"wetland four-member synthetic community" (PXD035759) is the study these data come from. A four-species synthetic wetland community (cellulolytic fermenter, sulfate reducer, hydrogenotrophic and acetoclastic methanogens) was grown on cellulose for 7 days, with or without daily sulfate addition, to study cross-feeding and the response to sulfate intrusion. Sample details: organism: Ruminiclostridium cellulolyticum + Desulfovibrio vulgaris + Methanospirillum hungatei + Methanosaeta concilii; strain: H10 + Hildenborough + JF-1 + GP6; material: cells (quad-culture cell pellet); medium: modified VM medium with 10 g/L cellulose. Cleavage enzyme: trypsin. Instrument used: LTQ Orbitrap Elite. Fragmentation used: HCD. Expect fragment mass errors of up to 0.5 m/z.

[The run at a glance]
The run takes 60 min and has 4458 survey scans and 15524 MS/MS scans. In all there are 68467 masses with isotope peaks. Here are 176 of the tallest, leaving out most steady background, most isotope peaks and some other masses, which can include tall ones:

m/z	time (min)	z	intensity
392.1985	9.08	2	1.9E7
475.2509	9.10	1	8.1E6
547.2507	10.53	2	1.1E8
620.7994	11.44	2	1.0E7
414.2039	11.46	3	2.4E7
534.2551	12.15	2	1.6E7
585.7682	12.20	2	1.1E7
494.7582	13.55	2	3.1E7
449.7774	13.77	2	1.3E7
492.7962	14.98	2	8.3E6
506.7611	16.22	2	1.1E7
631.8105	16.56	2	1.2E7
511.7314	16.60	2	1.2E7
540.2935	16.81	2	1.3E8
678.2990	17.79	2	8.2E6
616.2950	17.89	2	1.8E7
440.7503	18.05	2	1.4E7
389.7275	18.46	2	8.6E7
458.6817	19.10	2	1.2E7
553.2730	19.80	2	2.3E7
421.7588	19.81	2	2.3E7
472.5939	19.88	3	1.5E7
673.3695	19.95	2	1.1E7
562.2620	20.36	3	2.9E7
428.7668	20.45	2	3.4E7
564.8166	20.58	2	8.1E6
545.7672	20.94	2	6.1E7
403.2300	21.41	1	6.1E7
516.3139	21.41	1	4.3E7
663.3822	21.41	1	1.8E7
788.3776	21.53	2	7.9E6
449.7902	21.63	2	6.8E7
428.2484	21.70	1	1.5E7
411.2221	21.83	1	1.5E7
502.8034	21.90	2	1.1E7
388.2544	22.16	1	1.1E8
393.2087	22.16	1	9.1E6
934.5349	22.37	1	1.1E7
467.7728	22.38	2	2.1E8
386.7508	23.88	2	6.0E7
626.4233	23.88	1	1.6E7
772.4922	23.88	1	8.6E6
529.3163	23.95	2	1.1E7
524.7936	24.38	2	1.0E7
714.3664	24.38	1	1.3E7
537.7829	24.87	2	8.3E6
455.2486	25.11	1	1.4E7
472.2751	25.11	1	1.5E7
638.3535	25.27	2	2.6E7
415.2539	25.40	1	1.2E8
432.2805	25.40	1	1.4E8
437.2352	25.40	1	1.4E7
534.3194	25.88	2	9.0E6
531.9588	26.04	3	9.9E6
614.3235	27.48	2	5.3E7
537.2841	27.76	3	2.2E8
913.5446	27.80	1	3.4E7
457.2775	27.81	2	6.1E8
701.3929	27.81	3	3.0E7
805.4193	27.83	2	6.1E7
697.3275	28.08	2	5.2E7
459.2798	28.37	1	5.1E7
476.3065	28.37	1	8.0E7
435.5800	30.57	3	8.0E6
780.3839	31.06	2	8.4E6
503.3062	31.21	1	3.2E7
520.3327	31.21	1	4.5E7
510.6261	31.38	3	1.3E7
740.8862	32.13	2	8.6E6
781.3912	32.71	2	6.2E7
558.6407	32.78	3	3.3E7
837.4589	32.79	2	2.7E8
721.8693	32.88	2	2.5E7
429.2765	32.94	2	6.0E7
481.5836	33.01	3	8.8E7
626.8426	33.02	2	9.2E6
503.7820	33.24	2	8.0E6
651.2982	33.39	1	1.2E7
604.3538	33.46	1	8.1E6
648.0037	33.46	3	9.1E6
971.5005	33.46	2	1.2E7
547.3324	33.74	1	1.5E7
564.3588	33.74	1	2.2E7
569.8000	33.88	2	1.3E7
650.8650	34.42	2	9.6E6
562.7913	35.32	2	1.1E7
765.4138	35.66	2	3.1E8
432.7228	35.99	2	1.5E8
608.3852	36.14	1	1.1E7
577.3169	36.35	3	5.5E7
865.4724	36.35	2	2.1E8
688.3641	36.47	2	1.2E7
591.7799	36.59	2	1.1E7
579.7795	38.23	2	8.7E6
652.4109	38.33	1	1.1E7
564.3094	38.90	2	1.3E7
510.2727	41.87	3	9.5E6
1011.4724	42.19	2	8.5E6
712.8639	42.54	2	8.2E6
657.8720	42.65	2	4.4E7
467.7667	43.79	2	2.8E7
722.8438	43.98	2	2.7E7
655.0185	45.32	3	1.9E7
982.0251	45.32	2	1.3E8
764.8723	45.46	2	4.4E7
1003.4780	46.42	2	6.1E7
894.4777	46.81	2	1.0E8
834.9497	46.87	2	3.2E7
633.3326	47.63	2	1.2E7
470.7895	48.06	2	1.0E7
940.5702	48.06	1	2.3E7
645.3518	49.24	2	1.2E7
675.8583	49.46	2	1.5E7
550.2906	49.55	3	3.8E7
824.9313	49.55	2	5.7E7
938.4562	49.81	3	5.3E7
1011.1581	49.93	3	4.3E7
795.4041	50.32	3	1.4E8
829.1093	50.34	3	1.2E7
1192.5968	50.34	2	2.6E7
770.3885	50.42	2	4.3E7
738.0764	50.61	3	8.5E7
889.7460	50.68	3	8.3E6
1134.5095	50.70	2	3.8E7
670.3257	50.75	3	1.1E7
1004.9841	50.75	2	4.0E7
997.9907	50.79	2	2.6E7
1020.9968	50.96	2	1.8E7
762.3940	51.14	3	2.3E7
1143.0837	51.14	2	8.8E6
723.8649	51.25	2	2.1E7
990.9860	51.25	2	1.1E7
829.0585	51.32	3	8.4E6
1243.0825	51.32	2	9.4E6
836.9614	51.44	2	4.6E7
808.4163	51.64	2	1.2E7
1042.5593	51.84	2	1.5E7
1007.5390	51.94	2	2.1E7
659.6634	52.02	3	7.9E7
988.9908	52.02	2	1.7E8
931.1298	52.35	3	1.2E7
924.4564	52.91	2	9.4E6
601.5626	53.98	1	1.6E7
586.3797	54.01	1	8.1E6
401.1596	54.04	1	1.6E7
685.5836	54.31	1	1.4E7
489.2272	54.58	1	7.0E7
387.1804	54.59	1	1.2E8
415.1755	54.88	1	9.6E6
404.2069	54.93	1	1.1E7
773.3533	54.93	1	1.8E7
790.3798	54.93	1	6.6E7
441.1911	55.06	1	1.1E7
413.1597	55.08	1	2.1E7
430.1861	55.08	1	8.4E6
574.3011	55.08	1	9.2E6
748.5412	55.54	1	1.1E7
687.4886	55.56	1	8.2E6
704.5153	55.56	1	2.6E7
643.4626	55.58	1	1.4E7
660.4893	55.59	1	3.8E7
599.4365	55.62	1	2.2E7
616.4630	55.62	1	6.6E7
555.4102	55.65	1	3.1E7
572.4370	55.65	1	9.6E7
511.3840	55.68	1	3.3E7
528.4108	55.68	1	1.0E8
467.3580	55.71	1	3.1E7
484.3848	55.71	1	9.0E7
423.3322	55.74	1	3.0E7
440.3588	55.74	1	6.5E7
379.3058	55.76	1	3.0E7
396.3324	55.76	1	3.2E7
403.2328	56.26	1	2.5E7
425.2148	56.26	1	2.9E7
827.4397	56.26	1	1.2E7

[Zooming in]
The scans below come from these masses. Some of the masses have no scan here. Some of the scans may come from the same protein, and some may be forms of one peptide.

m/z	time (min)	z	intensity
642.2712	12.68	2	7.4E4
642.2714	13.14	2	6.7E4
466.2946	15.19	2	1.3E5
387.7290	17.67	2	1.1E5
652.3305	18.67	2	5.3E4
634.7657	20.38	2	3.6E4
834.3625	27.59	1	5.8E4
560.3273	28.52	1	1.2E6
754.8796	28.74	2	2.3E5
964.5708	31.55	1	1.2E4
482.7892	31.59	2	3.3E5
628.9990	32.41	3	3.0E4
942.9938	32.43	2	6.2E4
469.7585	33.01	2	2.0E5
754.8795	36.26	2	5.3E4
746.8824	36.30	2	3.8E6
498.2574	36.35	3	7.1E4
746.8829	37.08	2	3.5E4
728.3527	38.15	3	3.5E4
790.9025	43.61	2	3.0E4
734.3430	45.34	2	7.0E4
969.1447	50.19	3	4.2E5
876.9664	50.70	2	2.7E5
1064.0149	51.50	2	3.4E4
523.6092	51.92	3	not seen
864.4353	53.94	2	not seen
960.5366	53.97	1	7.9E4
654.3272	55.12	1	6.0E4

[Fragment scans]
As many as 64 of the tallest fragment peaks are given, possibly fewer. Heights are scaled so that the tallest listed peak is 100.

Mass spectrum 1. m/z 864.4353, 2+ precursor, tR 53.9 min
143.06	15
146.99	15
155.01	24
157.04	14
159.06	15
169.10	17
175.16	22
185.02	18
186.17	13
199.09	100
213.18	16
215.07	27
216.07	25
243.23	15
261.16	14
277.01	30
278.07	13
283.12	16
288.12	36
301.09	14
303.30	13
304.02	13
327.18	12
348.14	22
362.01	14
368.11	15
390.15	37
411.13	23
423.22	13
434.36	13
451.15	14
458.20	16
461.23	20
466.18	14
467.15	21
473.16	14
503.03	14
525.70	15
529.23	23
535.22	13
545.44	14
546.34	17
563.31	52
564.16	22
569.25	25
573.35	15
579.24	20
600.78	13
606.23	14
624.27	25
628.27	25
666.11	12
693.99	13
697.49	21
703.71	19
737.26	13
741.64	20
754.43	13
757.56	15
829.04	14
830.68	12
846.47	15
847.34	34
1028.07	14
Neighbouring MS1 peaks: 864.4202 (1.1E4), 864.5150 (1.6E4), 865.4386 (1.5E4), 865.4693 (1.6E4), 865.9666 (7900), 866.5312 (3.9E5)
Fragment matches: none
Peptide call: unknown

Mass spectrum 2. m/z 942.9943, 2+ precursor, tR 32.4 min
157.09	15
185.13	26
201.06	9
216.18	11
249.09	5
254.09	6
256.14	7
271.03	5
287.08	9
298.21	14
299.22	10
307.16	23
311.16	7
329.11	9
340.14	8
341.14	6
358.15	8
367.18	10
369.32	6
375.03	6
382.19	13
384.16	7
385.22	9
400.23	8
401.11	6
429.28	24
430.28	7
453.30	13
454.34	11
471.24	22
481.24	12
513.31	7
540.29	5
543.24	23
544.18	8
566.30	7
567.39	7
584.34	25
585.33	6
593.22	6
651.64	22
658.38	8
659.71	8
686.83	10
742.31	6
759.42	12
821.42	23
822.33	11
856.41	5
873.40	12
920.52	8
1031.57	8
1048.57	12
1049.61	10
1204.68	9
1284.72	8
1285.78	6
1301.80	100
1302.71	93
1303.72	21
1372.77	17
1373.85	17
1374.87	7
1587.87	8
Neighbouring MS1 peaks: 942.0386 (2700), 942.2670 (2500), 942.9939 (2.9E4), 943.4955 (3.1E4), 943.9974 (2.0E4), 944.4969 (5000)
Fragment matches:
157.09  a2
185.13  b2
298.21  b3
367.18  b4-18
385.22  b4
429.28  y4
430.28  y4 iso1
513.31  b5
543.24  y5
544.18  y5 iso1
566.30  b6-18
567.39  b6-17
584.34  b6
585.33  b6 iso1
651.64  y12^2
658.38  y6
686.83  y13^2
821.42  y7
822.33  y7 iso1
920.52  y8
1031.57  y9-17
1048.57  y9
1049.61  y9 iso1
1204.68  y11
1284.72  y12-17
1285.78  y12-17 iso1
1301.80  y12
1302.71  y12 iso1
1372.77  y13
1373.85  y13 iso1
1587.87  y15
Peptide call: AILSQAPGVQVYDNPGQK
Probability correct: 99%

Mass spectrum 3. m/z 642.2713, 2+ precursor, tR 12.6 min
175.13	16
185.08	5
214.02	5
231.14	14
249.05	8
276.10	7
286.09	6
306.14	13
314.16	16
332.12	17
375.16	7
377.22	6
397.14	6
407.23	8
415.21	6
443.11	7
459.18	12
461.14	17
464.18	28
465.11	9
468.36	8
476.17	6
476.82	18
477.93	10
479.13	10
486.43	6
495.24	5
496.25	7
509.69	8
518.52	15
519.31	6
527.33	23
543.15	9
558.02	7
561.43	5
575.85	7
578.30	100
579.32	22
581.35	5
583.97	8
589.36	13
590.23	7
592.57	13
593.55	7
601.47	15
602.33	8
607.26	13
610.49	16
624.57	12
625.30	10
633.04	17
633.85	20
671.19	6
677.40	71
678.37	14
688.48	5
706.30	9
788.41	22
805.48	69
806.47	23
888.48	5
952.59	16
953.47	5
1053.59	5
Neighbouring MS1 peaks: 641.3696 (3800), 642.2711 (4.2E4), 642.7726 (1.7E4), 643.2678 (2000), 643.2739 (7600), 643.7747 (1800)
Fragment matches:
175.13  y1
231.14  b2
306.14  y2
314.16  b3-18
332.12  b3
407.23  y3
461.14  b4-18
464.18  y4
465.11  y4 iso1
476.82  y8^2
527.33  y9^2
578.30  y5
579.32  y5 iso1
607.26  b5
677.40  y6
678.37  y6 iso1
706.30  b6
788.41  y7-17
805.48  y7
806.47  y7 iso1
952.59  y8
953.47  y8 iso1
1053.59  y9
Peptide call: DDTM[+15.9949]QVNGTMR
Probability correct: 99%

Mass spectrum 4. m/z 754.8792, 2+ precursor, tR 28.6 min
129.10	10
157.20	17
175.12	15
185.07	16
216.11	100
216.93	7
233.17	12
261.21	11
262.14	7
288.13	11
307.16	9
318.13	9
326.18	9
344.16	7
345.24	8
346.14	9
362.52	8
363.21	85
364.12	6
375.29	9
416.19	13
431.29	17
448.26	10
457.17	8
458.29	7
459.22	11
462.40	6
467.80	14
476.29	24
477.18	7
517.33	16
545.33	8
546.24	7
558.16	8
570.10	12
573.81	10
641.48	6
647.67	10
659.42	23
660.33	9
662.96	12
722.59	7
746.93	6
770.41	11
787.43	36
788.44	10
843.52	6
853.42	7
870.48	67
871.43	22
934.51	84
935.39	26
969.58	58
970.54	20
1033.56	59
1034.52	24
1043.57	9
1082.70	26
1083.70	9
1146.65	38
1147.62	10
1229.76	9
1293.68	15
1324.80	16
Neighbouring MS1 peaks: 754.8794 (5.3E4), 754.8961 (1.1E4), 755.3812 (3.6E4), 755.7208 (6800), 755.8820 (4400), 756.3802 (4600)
Fragment matches:
157.20  y1-18
175.12  y1
216.11  b2
288.13  y2
345.24  b3-18
346.14  b3-17
363.21  b3
364.12  b3 iso1
416.19  y3
448.26  a4
459.22  b4-17
467.80  y7^2
476.29  b4
477.18  b4 iso1
517.33  y8^2
545.33  y4
573.81  y9^2
641.48  y5-18
647.67  y10^2
659.42  y5
660.33  y5 iso1
722.59  b6
770.41  y6-17
787.43  y6
788.44  y6 iso1
934.51  y7
935.39  y7 iso1
1033.56  y8
1034.52  y8 iso1
1146.65  y9
1147.62  y9 iso1
1293.68  y10
Peptide call: TNFLVM[+15.9949]QNEQIR
Probability correct: 99%

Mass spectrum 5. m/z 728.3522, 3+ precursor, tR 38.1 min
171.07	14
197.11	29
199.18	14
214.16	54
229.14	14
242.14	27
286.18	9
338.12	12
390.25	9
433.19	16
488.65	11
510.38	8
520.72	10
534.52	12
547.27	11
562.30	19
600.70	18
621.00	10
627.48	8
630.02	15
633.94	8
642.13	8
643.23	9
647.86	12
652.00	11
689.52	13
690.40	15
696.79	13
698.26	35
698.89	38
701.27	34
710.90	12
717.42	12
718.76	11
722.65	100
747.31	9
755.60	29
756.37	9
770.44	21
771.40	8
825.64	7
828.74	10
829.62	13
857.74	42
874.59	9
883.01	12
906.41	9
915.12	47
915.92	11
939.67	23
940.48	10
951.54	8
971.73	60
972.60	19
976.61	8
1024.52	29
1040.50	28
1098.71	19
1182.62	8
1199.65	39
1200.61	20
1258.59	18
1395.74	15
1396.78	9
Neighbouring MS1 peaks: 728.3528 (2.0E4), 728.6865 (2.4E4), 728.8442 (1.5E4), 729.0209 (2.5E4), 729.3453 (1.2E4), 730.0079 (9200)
Fragment matches:
214.16  a2
242.14  b2
390.25  y3
510.38  b5-17
534.52  b10-18^2
562.30  y5
600.70  y10^2
642.13  y17-18^3
689.52  y12-18^2
690.40  y6
698.26  y12^2
722.65  precursor-18^3
747.31  b13^2
755.60  y13^2
770.44  b7-18
857.74  y15^2
915.12  y16^2
951.54  y8
971.73  y17^2
1098.71  y9
1182.62  y10-17
1199.65  y10
1200.61  y10 iso1
1395.74  y12
1396.78  y12 iso1
Peptide call: QILDGM[+15.9949]NPVTFNFKGDNEK
Probability correct: 99%

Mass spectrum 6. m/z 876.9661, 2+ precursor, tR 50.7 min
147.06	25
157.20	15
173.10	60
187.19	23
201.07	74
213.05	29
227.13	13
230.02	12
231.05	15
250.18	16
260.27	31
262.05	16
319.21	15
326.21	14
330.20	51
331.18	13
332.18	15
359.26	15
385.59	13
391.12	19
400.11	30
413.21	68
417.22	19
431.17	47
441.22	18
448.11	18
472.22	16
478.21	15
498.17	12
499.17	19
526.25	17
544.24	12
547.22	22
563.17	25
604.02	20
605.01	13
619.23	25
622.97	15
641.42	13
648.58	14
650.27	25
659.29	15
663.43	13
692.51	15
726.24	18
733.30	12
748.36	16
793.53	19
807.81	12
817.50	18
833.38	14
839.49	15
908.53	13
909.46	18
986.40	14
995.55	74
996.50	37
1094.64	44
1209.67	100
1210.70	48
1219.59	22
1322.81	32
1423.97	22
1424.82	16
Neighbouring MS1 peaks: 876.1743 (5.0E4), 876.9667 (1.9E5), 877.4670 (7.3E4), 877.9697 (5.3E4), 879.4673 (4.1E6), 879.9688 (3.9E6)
Fragment matches:
147.06  y1
173.10  a2
201.07  b2
260.27  y2
330.20  b3
359.26  y3
413.21  b4-18
431.17  b4
526.25  b5-18
544.24  b5
641.42  b6-18
659.29  b6
793.53  y7
817.50  a8
908.53  y8
995.55  y9
996.50  y9 iso1
1094.64  y10
1209.67  y11
1210.70  y11 iso1
1322.81  y12
Peptide call: SLETIDVSDSSFLVLK
Probability correct: 99%

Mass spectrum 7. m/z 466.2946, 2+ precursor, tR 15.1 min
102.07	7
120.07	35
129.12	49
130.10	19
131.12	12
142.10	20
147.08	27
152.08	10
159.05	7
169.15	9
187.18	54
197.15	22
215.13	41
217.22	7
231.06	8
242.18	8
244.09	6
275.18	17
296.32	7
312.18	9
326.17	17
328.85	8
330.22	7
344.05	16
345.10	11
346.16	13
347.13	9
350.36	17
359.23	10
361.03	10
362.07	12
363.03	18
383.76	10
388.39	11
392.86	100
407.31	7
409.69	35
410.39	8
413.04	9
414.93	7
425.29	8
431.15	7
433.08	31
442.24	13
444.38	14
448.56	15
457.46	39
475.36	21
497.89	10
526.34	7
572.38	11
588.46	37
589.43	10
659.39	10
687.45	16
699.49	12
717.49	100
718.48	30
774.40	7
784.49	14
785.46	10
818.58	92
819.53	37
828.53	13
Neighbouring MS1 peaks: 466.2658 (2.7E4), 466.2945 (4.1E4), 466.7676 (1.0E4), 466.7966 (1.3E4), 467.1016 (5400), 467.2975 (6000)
Fragment matches:
129.12  y1-18
147.08  y1
187.18  a2
197.15  b2-18
215.13  b2
275.18  y2
326.17  b3-18
359.23  y6^2
388.39  y3
409.69  y7^2
457.46  precursor-18^2
475.36  y4
526.34  b5-18
588.46  y5
589.43  y5 iso1
699.49  y6-18
717.49  y6
718.48  y6 iso1
818.58  y7
819.53  y7 iso1
Peptide call: LTELSLKK
Probability correct: 99%

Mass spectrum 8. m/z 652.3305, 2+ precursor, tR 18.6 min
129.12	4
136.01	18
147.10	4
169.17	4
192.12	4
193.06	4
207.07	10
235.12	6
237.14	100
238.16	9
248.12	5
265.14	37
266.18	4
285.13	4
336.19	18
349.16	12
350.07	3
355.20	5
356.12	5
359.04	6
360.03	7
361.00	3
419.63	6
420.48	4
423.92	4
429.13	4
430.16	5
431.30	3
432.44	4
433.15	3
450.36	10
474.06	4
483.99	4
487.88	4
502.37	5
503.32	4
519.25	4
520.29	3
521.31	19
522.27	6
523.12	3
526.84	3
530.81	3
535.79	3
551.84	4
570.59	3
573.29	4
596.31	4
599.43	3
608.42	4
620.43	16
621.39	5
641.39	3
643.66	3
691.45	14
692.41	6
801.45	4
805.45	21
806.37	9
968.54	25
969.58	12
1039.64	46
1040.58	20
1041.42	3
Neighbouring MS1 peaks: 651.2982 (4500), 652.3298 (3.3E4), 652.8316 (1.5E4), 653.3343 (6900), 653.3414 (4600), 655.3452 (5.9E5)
Fragment matches:
129.12  y1-18
136.01  immonium Y
147.10  y1
237.14  a2
265.14  b2
336.19  b3
349.16  y3
350.07  y3 iso1
450.36  y4
521.31  y5
522.27  y5 iso1
596.31  b5-17
620.43  y6
621.39  y6 iso1
691.45  y7
692.41  y7 iso1
805.45  y8
806.37  y8 iso1
968.54  y9
969.58  y9 iso1
1039.64  y10
1040.58  y10 iso1
Peptide call: TYAYNAVATTTK
Probability correct: 99%

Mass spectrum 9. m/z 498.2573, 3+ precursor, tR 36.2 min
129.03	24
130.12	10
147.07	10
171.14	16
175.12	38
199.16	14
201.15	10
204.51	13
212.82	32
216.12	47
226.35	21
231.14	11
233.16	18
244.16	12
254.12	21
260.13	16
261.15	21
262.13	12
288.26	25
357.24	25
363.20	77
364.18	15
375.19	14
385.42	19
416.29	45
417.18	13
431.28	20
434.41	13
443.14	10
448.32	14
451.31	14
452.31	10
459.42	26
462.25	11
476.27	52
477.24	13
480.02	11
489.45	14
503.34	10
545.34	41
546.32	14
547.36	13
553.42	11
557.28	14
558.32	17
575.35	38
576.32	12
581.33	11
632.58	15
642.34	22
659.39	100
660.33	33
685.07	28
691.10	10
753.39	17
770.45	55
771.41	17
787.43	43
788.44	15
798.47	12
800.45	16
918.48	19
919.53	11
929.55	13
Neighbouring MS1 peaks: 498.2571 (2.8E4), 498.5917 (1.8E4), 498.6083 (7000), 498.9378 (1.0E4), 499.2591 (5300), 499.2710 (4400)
Relative to scan 4, the neutral mass is about 15.99 Da lighter. The peaks in common include scan 4's b3, b4, y1, y2, y3, y4, y5 and y6. Moved by the same mass: scan 4's y7 to 918.48.
Fragment matches:
175.12  y1
216.12  b2
288.26  y2
363.20  b3
364.18  b3 iso1
416.29  y3
417.18  y3 iso1
448.32  a4
476.27  b4
477.24  b4 iso1
545.34  y4
546.32  y4 iso1
558.32  b5-17
575.35  b5
576.32  b5 iso1
642.34  y5-17
659.39  y5
660.33  y5 iso1
787.43  y6
788.44  y6 iso1
918.48  y7
919.53  y7 iso1
Peptide call: TNFLVMQNEQIR
Probability correct: 99%

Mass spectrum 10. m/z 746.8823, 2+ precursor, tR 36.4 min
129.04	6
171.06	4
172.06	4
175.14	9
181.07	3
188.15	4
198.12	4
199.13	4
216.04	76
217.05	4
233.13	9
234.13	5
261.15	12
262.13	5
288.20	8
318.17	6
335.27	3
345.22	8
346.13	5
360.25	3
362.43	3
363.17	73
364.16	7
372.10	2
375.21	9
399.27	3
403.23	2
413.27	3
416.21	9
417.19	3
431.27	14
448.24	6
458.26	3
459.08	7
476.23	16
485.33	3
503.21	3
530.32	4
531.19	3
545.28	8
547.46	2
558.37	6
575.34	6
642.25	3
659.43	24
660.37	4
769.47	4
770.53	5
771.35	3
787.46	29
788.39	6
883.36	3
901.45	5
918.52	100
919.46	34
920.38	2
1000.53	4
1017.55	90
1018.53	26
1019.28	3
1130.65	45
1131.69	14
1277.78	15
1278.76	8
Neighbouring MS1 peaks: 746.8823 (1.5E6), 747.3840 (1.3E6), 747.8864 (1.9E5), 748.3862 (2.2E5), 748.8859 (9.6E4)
The same neutral mass as scan 9, in a different charge state and at about the same time. Recurring here: that scan's b5, y1, y2, y3, y4, y5, y6 and y7.
Fragment matches:
175.14  y1
188.15  a2
198.12  b2-18
216.04  b2
288.20  y2
335.27  a3
345.22  b3-18
363.17  b3
364.16  b3 iso1
399.27  y3-17
416.21  y3
417.19  y3 iso1
448.24  a4
458.26  b4-18
476.23  b4
545.28  y4
547.46  a5
558.37  b5-17
575.34  b5
642.25  y5-17
659.43  y5
660.37  y5 iso1
769.47  y6-18
787.46  y6
788.39  y6 iso1
901.45  y7-17
918.52  y7
919.46  y7 iso1
1000.53  y8-17
1017.55  y8
1018.53  y8 iso1
1130.65  y9
1131.69  y9 iso1
1277.78  y10
1278.76  y10 iso1
Peptide call: TNFLVMQNEQIR
Probability correct: 99%

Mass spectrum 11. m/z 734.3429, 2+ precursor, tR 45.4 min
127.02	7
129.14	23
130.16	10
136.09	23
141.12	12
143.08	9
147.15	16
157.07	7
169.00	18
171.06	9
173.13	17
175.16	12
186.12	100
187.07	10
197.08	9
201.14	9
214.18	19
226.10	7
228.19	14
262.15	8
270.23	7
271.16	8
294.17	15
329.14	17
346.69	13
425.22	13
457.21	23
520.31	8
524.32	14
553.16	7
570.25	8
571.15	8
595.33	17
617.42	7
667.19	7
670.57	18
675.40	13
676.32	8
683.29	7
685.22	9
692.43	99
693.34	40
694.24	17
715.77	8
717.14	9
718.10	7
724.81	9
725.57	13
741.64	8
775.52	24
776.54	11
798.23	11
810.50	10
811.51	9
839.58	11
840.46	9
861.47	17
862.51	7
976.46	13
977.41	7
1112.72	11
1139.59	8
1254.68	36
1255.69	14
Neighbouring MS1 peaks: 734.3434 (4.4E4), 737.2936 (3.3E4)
Fragment matches:
129.14  y1-18
136.09  immonium Y
147.15  y1
186.12  a2
197.08  b2-17
214.18  b2
294.17  y2
329.14  b3
457.21  y3
553.16  y4-17
570.25  y4 or y9^2
725.57  precursor-18^2
861.47  y7
862.51  y7 iso1
976.46  y8
977.41  y8 iso1
1139.59  y9
1254.68  y10
1255.69  y10 iso1
Peptide call: NVDYDGSFIYFK
Probability correct: 99%

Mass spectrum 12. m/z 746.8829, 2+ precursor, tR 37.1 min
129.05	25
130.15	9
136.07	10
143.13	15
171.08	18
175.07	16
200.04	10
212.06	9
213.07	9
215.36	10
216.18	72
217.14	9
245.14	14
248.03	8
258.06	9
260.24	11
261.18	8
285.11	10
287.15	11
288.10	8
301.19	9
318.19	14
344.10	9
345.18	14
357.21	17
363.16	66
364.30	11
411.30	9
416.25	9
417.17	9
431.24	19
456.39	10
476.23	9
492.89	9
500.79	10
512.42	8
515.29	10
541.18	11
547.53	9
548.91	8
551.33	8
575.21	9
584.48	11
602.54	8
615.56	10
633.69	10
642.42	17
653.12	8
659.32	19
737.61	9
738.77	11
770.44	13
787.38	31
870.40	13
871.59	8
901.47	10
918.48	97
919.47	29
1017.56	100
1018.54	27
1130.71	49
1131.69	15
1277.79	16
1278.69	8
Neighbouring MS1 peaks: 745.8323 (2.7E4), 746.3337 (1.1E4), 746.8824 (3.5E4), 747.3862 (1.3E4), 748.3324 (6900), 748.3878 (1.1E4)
Same neutral mass as scan 9, in a different charge state. The peaks in common include scan 9's b3, b4, b5, y1, y3, y5, y6 and y7.
Fragment matches:
175.07  y1
216.18  b2
345.18  b3-18
363.16  b3
364.30  b3 iso1
416.25  y3
476.23  b4
575.21  b5
642.42  y5-17
659.32  y5
770.44  y6-17
787.38  y6
901.47  y7-17
918.48  y7
919.47  y7 iso1
1017.56  y8
1018.54  y8 iso1
1130.71  y9
1131.69  y9 iso1
1277.79  y10
1278.69  y10 iso1
Peptide call: TNFLVMQNEQIR
Probability correct: 99%

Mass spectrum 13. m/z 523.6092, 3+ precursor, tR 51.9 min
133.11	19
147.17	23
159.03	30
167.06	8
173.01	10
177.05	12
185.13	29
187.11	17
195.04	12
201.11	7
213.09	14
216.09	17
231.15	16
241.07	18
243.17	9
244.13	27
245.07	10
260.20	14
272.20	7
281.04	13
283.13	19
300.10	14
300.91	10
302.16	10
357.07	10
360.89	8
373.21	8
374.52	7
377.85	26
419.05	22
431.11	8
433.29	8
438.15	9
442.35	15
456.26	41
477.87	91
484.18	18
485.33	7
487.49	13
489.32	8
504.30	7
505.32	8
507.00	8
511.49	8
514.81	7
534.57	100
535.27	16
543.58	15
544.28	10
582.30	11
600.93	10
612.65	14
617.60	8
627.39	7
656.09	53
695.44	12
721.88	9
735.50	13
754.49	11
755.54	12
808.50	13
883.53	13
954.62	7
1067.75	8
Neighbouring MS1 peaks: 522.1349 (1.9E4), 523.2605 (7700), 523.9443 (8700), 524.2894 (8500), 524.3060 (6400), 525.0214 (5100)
Fragment matches:
147.17  y1
159.03  immonium W
187.11  y3^2
231.15  a2
241.07  b2-18
243.17  y2-17
260.20  y2
373.21  y3
377.85  y6^2
442.35  y7^2
477.87  y8^2
484.18  b4-18
485.33  b4-18 iso1
534.57  y9^2
617.60  y5
627.39  y10^2
656.09  y11^2
754.49  y6
883.53  y7
954.62  y8
1067.75  y9
Peptide call: EEGWLAEHMLILK
Probability correct: 99%

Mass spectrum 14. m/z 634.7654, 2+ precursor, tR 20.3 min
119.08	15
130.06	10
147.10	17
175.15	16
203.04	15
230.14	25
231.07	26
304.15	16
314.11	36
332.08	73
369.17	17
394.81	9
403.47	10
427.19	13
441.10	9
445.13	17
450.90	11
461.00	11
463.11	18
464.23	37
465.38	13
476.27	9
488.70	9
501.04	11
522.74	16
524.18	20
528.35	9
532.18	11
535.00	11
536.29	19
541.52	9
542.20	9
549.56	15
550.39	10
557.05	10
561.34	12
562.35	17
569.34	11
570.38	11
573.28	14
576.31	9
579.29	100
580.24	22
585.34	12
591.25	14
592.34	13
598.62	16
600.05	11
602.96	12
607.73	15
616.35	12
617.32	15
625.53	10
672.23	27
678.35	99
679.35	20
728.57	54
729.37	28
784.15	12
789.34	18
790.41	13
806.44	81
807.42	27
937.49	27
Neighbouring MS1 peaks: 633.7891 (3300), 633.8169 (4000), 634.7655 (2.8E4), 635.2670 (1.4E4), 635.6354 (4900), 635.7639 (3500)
Against scan 3, the neutral mass is about 15.01 Da lighter. Recurring here: scan 3's b2, b3, y1 and y4. Moved by the same mass: scan 3's y8 to 937.49.
Fragment matches:
175.15  y1
203.04  a2
231.07  b2
304.15  a3
314.11  b3-18
332.08  b3
445.13  b4-18
463.11  b4
464.23  y4
465.38  y4 iso1
573.28  b5-18
579.29  y5
580.24  y5 iso1
591.25  b5
672.23  b6-18
678.35  y6
679.35  y6 iso1
789.34  y7-17
806.44  y7
807.42  y7 iso1
937.49  y8
Peptide call: DDTMQVN[+0.9840]GTMR
Probability correct: 95%

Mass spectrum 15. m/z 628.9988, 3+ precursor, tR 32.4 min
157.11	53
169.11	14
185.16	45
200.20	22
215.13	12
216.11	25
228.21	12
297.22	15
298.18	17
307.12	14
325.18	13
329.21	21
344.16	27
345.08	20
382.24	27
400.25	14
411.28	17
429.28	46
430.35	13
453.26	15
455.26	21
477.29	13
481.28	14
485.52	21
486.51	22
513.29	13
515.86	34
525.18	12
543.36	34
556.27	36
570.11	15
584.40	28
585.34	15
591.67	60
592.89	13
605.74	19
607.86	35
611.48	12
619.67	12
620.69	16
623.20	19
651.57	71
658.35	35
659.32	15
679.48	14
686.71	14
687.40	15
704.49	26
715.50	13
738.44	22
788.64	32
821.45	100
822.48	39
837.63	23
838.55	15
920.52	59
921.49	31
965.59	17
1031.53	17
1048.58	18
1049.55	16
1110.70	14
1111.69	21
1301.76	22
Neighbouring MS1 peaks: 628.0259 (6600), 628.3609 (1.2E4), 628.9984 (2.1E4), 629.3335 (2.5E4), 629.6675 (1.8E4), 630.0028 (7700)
Same neutral mass as scan 2, at another charge and at about the same time. Recurring here: scan 2's y4, y5, y6, y7, y8, y9, y12 and y12^2.
Fragment matches:
157.11  a2
185.16  b2
215.13  y4^2
298.18  b3
411.28  y4-18 or y7^2
429.28  y4
430.35  y4 iso1
513.29  b5
543.36  y5
584.40  b6
623.20  precursor-18^3
651.57  y12^2
658.35  y6
659.32  y6 iso1
738.44  b8
821.45  y7
822.48  y7 iso1
837.63  b9
838.55  b9 iso1
920.52  y8
921.49  y8 iso1
965.59  b10
1031.53  y9-17
1048.58  y9
1301.76  y12
Peptide call: AILSQAPGVQVYDNPGQK
Probability correct: 99%

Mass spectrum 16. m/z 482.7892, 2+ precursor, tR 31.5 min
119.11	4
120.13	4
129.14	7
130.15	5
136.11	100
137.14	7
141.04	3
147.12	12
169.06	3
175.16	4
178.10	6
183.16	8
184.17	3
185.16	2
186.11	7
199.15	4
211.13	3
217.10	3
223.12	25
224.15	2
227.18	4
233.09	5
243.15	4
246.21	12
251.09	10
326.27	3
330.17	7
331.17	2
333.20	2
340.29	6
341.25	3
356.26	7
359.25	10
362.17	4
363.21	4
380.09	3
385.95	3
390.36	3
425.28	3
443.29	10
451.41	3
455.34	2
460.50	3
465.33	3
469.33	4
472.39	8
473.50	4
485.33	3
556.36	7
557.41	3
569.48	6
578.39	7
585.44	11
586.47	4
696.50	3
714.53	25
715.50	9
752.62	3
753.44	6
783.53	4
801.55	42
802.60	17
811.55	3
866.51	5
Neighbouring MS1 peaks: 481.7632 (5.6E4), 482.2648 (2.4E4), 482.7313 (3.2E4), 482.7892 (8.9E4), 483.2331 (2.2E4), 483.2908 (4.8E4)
Fragment matches:
129.14  y1-18
147.12  y1
223.12  a2
233.09  b2-18
246.21  y2
251.09  b2
359.25  y3
362.17  b3-18
380.09  b3
455.34  y4-17
472.39  y4
585.44  y5
586.47  y5 iso1
696.50  y6-18
714.53  y6
715.50  y6 iso1
783.53  y7-18
801.55  y7
802.60  y7 iso1
Peptide call: YSELLIVK
Probability correct: 99%

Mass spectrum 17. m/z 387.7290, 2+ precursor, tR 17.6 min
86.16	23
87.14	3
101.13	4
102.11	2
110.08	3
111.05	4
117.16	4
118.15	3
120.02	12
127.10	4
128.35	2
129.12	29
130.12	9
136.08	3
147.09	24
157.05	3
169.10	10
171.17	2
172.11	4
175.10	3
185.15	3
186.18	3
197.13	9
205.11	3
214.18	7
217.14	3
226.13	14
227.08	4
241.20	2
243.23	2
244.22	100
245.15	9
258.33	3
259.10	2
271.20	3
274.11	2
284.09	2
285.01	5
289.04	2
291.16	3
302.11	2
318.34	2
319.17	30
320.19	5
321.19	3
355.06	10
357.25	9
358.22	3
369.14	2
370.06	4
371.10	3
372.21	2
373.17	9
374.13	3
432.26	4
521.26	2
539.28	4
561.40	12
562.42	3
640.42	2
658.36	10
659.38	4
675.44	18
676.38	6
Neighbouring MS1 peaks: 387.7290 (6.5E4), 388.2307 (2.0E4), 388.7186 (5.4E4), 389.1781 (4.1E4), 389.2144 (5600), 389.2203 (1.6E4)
Fragment matches:
86.16  immonium L/I
120.02  immonium F
129.12  y1-18
147.09  y1
186.18  a2
197.13  b2-17
214.18  b2
226.13  y2-18
243.23  a3
244.22  y2
271.20  b3
357.25  y3
358.22  y3 iso1
561.40  y5
562.42  y5 iso1
658.36  y6-17
659.38  y6-17 iso1
675.44  y6
676.38  y6 iso1
Peptide call: VNGFIPK
Probability correct: 99%

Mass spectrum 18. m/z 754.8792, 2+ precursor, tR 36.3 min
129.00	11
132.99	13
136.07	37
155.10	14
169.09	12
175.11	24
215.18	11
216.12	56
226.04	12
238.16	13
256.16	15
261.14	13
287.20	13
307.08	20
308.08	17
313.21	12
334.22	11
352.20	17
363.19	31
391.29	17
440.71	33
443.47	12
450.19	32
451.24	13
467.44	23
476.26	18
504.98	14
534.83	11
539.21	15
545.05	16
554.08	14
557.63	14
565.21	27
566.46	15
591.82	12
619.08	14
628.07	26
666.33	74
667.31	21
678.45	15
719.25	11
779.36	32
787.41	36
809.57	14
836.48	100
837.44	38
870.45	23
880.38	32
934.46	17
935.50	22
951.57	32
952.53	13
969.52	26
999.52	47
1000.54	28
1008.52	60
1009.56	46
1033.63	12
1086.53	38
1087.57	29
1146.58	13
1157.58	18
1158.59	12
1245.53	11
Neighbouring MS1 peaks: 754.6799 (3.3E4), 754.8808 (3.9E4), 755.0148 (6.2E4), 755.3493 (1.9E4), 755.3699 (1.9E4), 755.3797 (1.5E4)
Same precursor as scan 4, but 8 min later. Shared peaks include that scan's b2, b3, b4, y1, y6, y7, y8 and y9.
Fragment matches:
175.11  y1
216.12  b2
363.19  b3
476.26  b4
787.41  y6
934.46  y7
1033.63  y8
1146.58  y9
Peptide call: TNFLVM[+15.9949]QNEQIR
Probability correct: 90%

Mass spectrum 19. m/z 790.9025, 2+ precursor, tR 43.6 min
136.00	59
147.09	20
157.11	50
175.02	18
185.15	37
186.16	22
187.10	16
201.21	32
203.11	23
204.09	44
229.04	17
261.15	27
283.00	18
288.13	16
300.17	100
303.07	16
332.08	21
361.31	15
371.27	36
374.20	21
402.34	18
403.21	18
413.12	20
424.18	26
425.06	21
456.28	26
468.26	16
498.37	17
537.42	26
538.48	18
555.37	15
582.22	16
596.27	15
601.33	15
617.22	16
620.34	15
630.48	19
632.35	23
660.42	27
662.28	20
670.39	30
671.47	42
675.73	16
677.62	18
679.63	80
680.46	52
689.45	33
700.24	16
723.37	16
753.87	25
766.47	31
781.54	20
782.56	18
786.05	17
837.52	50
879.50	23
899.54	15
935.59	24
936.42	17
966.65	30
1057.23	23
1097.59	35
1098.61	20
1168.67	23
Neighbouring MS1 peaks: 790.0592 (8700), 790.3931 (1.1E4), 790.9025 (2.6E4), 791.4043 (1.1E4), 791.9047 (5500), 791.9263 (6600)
Fragment matches:
136.00  immonium Y
147.09  y1
157.11  a2
185.15  b2
204.09  y2
300.17  b3
374.20  y4
456.28  a5
537.42  y5
766.47  y7
837.52  y8
966.65  y9
1097.59  y10
1098.61  y10 iso1
1168.67  y11
Peptide call: AIDLAMEATQYGIGK
Probability correct: 99%

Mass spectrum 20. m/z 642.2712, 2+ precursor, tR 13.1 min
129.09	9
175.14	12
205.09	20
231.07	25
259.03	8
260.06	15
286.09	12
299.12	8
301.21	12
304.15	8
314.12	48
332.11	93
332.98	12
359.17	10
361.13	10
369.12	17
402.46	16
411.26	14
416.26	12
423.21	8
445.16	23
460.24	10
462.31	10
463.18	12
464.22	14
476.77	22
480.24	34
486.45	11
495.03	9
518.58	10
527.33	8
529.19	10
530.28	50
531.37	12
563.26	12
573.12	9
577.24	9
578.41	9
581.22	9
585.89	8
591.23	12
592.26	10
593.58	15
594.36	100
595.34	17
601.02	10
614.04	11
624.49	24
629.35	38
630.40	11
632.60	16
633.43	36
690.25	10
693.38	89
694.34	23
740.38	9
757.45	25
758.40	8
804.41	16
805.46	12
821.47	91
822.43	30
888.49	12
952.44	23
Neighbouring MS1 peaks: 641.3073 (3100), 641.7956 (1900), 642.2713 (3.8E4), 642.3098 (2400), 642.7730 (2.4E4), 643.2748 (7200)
Same precursor as scan 3. A modification may sit on another residue here, which would move the fragments between the two sites. Shared peaks include scan 3's b2, b3, y1, y8, y8^2 and y9^2.
Fragment matches:
175.14  y1
231.07  b2
304.15  a3 or y2-18
314.12  b3-18
332.11  b3
411.26  y7^2
423.21  y3
445.16  b4-18
463.18  b4
476.77  y8^2
480.24  y4
527.33  y9^2
563.26  a5
577.24  y5-17
591.23  b5
594.36  y5
595.34  y5 iso1
633.43  precursor-18^2
690.25  b6
693.38  y6
694.34  y6 iso1
804.41  b7 or y7-17
821.47  y7
822.43  y7 iso1
952.44  y8
Peptide call: DDTMQVNGTM[+15.9949]R
Probability correct: 99%

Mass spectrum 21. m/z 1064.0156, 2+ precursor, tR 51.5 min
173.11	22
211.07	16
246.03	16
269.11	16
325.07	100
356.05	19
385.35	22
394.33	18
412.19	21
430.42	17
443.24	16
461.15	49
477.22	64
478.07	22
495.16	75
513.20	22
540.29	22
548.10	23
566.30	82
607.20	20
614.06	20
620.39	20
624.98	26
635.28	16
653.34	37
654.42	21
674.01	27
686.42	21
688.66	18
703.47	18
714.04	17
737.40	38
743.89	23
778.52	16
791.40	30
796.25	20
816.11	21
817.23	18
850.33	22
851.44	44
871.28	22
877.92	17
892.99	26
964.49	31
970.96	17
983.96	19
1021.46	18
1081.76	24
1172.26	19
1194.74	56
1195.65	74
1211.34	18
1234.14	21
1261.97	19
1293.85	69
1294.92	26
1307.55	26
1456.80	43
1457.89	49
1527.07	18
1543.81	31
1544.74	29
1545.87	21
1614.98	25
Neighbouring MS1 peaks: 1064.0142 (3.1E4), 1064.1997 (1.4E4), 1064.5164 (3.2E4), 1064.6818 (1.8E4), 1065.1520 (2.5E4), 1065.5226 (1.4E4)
Fragment matches:
211.07  b2
325.07  b3
394.33  b4-18
412.19  b4
443.24  y4-18
461.15  y4
495.16  b5-18
513.20  b5
566.30  b6-18
653.34  b7-18
737.40  y6
851.44  y7
964.49  y8
1194.74  y10
1293.85  y11
1294.92  y11 iso1
1456.80  y12
1543.81  y13
1544.74  y13 iso1
1614.98  y14
Peptide call: [-17.0265]-QVNSTASYVETLNEFNSLK
Probability correct: 99%

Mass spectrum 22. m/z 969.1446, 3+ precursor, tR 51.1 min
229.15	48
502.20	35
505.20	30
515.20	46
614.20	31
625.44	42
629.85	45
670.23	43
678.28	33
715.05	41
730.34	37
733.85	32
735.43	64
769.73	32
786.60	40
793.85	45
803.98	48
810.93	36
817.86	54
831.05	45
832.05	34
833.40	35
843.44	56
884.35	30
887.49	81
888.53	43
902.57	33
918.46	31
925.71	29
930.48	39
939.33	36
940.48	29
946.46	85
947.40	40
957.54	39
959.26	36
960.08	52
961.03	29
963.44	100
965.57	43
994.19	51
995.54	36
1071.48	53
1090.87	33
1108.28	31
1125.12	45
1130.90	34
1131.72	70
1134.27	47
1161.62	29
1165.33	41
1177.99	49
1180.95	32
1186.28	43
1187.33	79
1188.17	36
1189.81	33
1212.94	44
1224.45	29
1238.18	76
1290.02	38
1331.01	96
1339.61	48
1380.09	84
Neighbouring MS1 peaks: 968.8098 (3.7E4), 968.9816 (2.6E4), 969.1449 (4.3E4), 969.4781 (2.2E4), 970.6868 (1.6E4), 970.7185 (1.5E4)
Fragment matches: none
Peptide call: not identified

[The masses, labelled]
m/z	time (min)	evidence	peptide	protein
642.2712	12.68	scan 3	DDTM[+15.9949]QVNGTMR	Peptidase S74 domain-containing protein (B8I241)
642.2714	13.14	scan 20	DDTMQVNGTM[+15.9949]R	Peptidase S74 domain-containing protein (B8I241)
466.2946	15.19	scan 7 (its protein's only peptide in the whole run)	LTELSLKK	FlgN family protein (B8I4E1) (rests on one peptide)
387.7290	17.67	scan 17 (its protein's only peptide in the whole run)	VNGFIPK	AAA ATPase (B8I1W3) (rests on one peptide)
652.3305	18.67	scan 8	TYAYNAVATTTK	Uncharacterized protein (B8I1J0)
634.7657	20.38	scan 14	DDTMQVN[+0.9840]GTMR	Peptidase S74 domain-containing protein (B8I241)
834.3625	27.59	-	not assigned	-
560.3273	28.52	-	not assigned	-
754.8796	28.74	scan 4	TNFLVM[+15.9949]QNEQIR	Uncharacterized protein (B8I1J0)
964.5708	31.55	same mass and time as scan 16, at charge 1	YSELLIVK	Fimbrial assembly family protein (B8I5K1)
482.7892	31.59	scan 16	YSELLIVK	Fimbrial assembly family protein (B8I5K1)
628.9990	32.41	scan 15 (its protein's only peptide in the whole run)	AILSQAPGVQVYDNPGQK	asd (rests on one peptide)
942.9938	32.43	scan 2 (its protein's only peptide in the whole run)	AILSQAPGVQVYDNPGQK	asd (rests on one peptide)
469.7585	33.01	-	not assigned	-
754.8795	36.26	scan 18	TNFLVM[+15.9949]QNEQIR	Uncharacterized protein (B8I1J0)
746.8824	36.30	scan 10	TNFLVMQNEQIR	Uncharacterized protein (B8I1J0)
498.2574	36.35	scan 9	TNFLVMQNEQIR	Uncharacterized protein (B8I1J0)
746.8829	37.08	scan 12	TNFLVMQNEQIR	Uncharacterized protein (B8I1J0)
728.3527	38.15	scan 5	QILDGM[+15.9949]NPVTFNFKGDNEK	Peptidase S74 domain-containing protein (B8I241)
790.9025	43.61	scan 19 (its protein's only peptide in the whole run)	AIDLAMEATQYGIGK	nrfA (rests on one peptide)
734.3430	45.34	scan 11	NVDYDGSFIYFK	Uncharacterized protein (B8I1J0)
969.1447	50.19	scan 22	not assigned	-
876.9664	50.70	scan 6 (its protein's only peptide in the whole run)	SLETIDVSDSSFLVLK	Uncharacterized protein (B8I8G7) (rests on one peptide)
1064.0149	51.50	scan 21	[-17.0265]-QVNSTASYVETLNEFNSLK	Fimbrial assembly family protein (B8I5K1)
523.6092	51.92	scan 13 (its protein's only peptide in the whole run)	EEGWLAEHMLILK	pckG (rests on one peptide)
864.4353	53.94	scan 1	not assigned	-
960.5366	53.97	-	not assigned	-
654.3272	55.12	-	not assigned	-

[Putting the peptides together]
- Scans 3, 5, 14 and 20: 2 peptides of Peptidase S74 domain-containing protein (Ccel_1515, B8I241). These scans cover residues 463-473 and 801-819 of its 873 residues.
- Scans 4, 8, 9, 10, 11, 12 and 18: 3 peptides of Uncharacterized protein (Ccel_3336, B8I1J0). These scans cover residues 126-137 and 327-350 of its 352 residues.
- Scans 16 and 21: 2 peptides of Fimbrial assembly family protein (Ccel_2407, B8I5K1). These scans cover residues 59-77 and 289-296 of its 332 residues.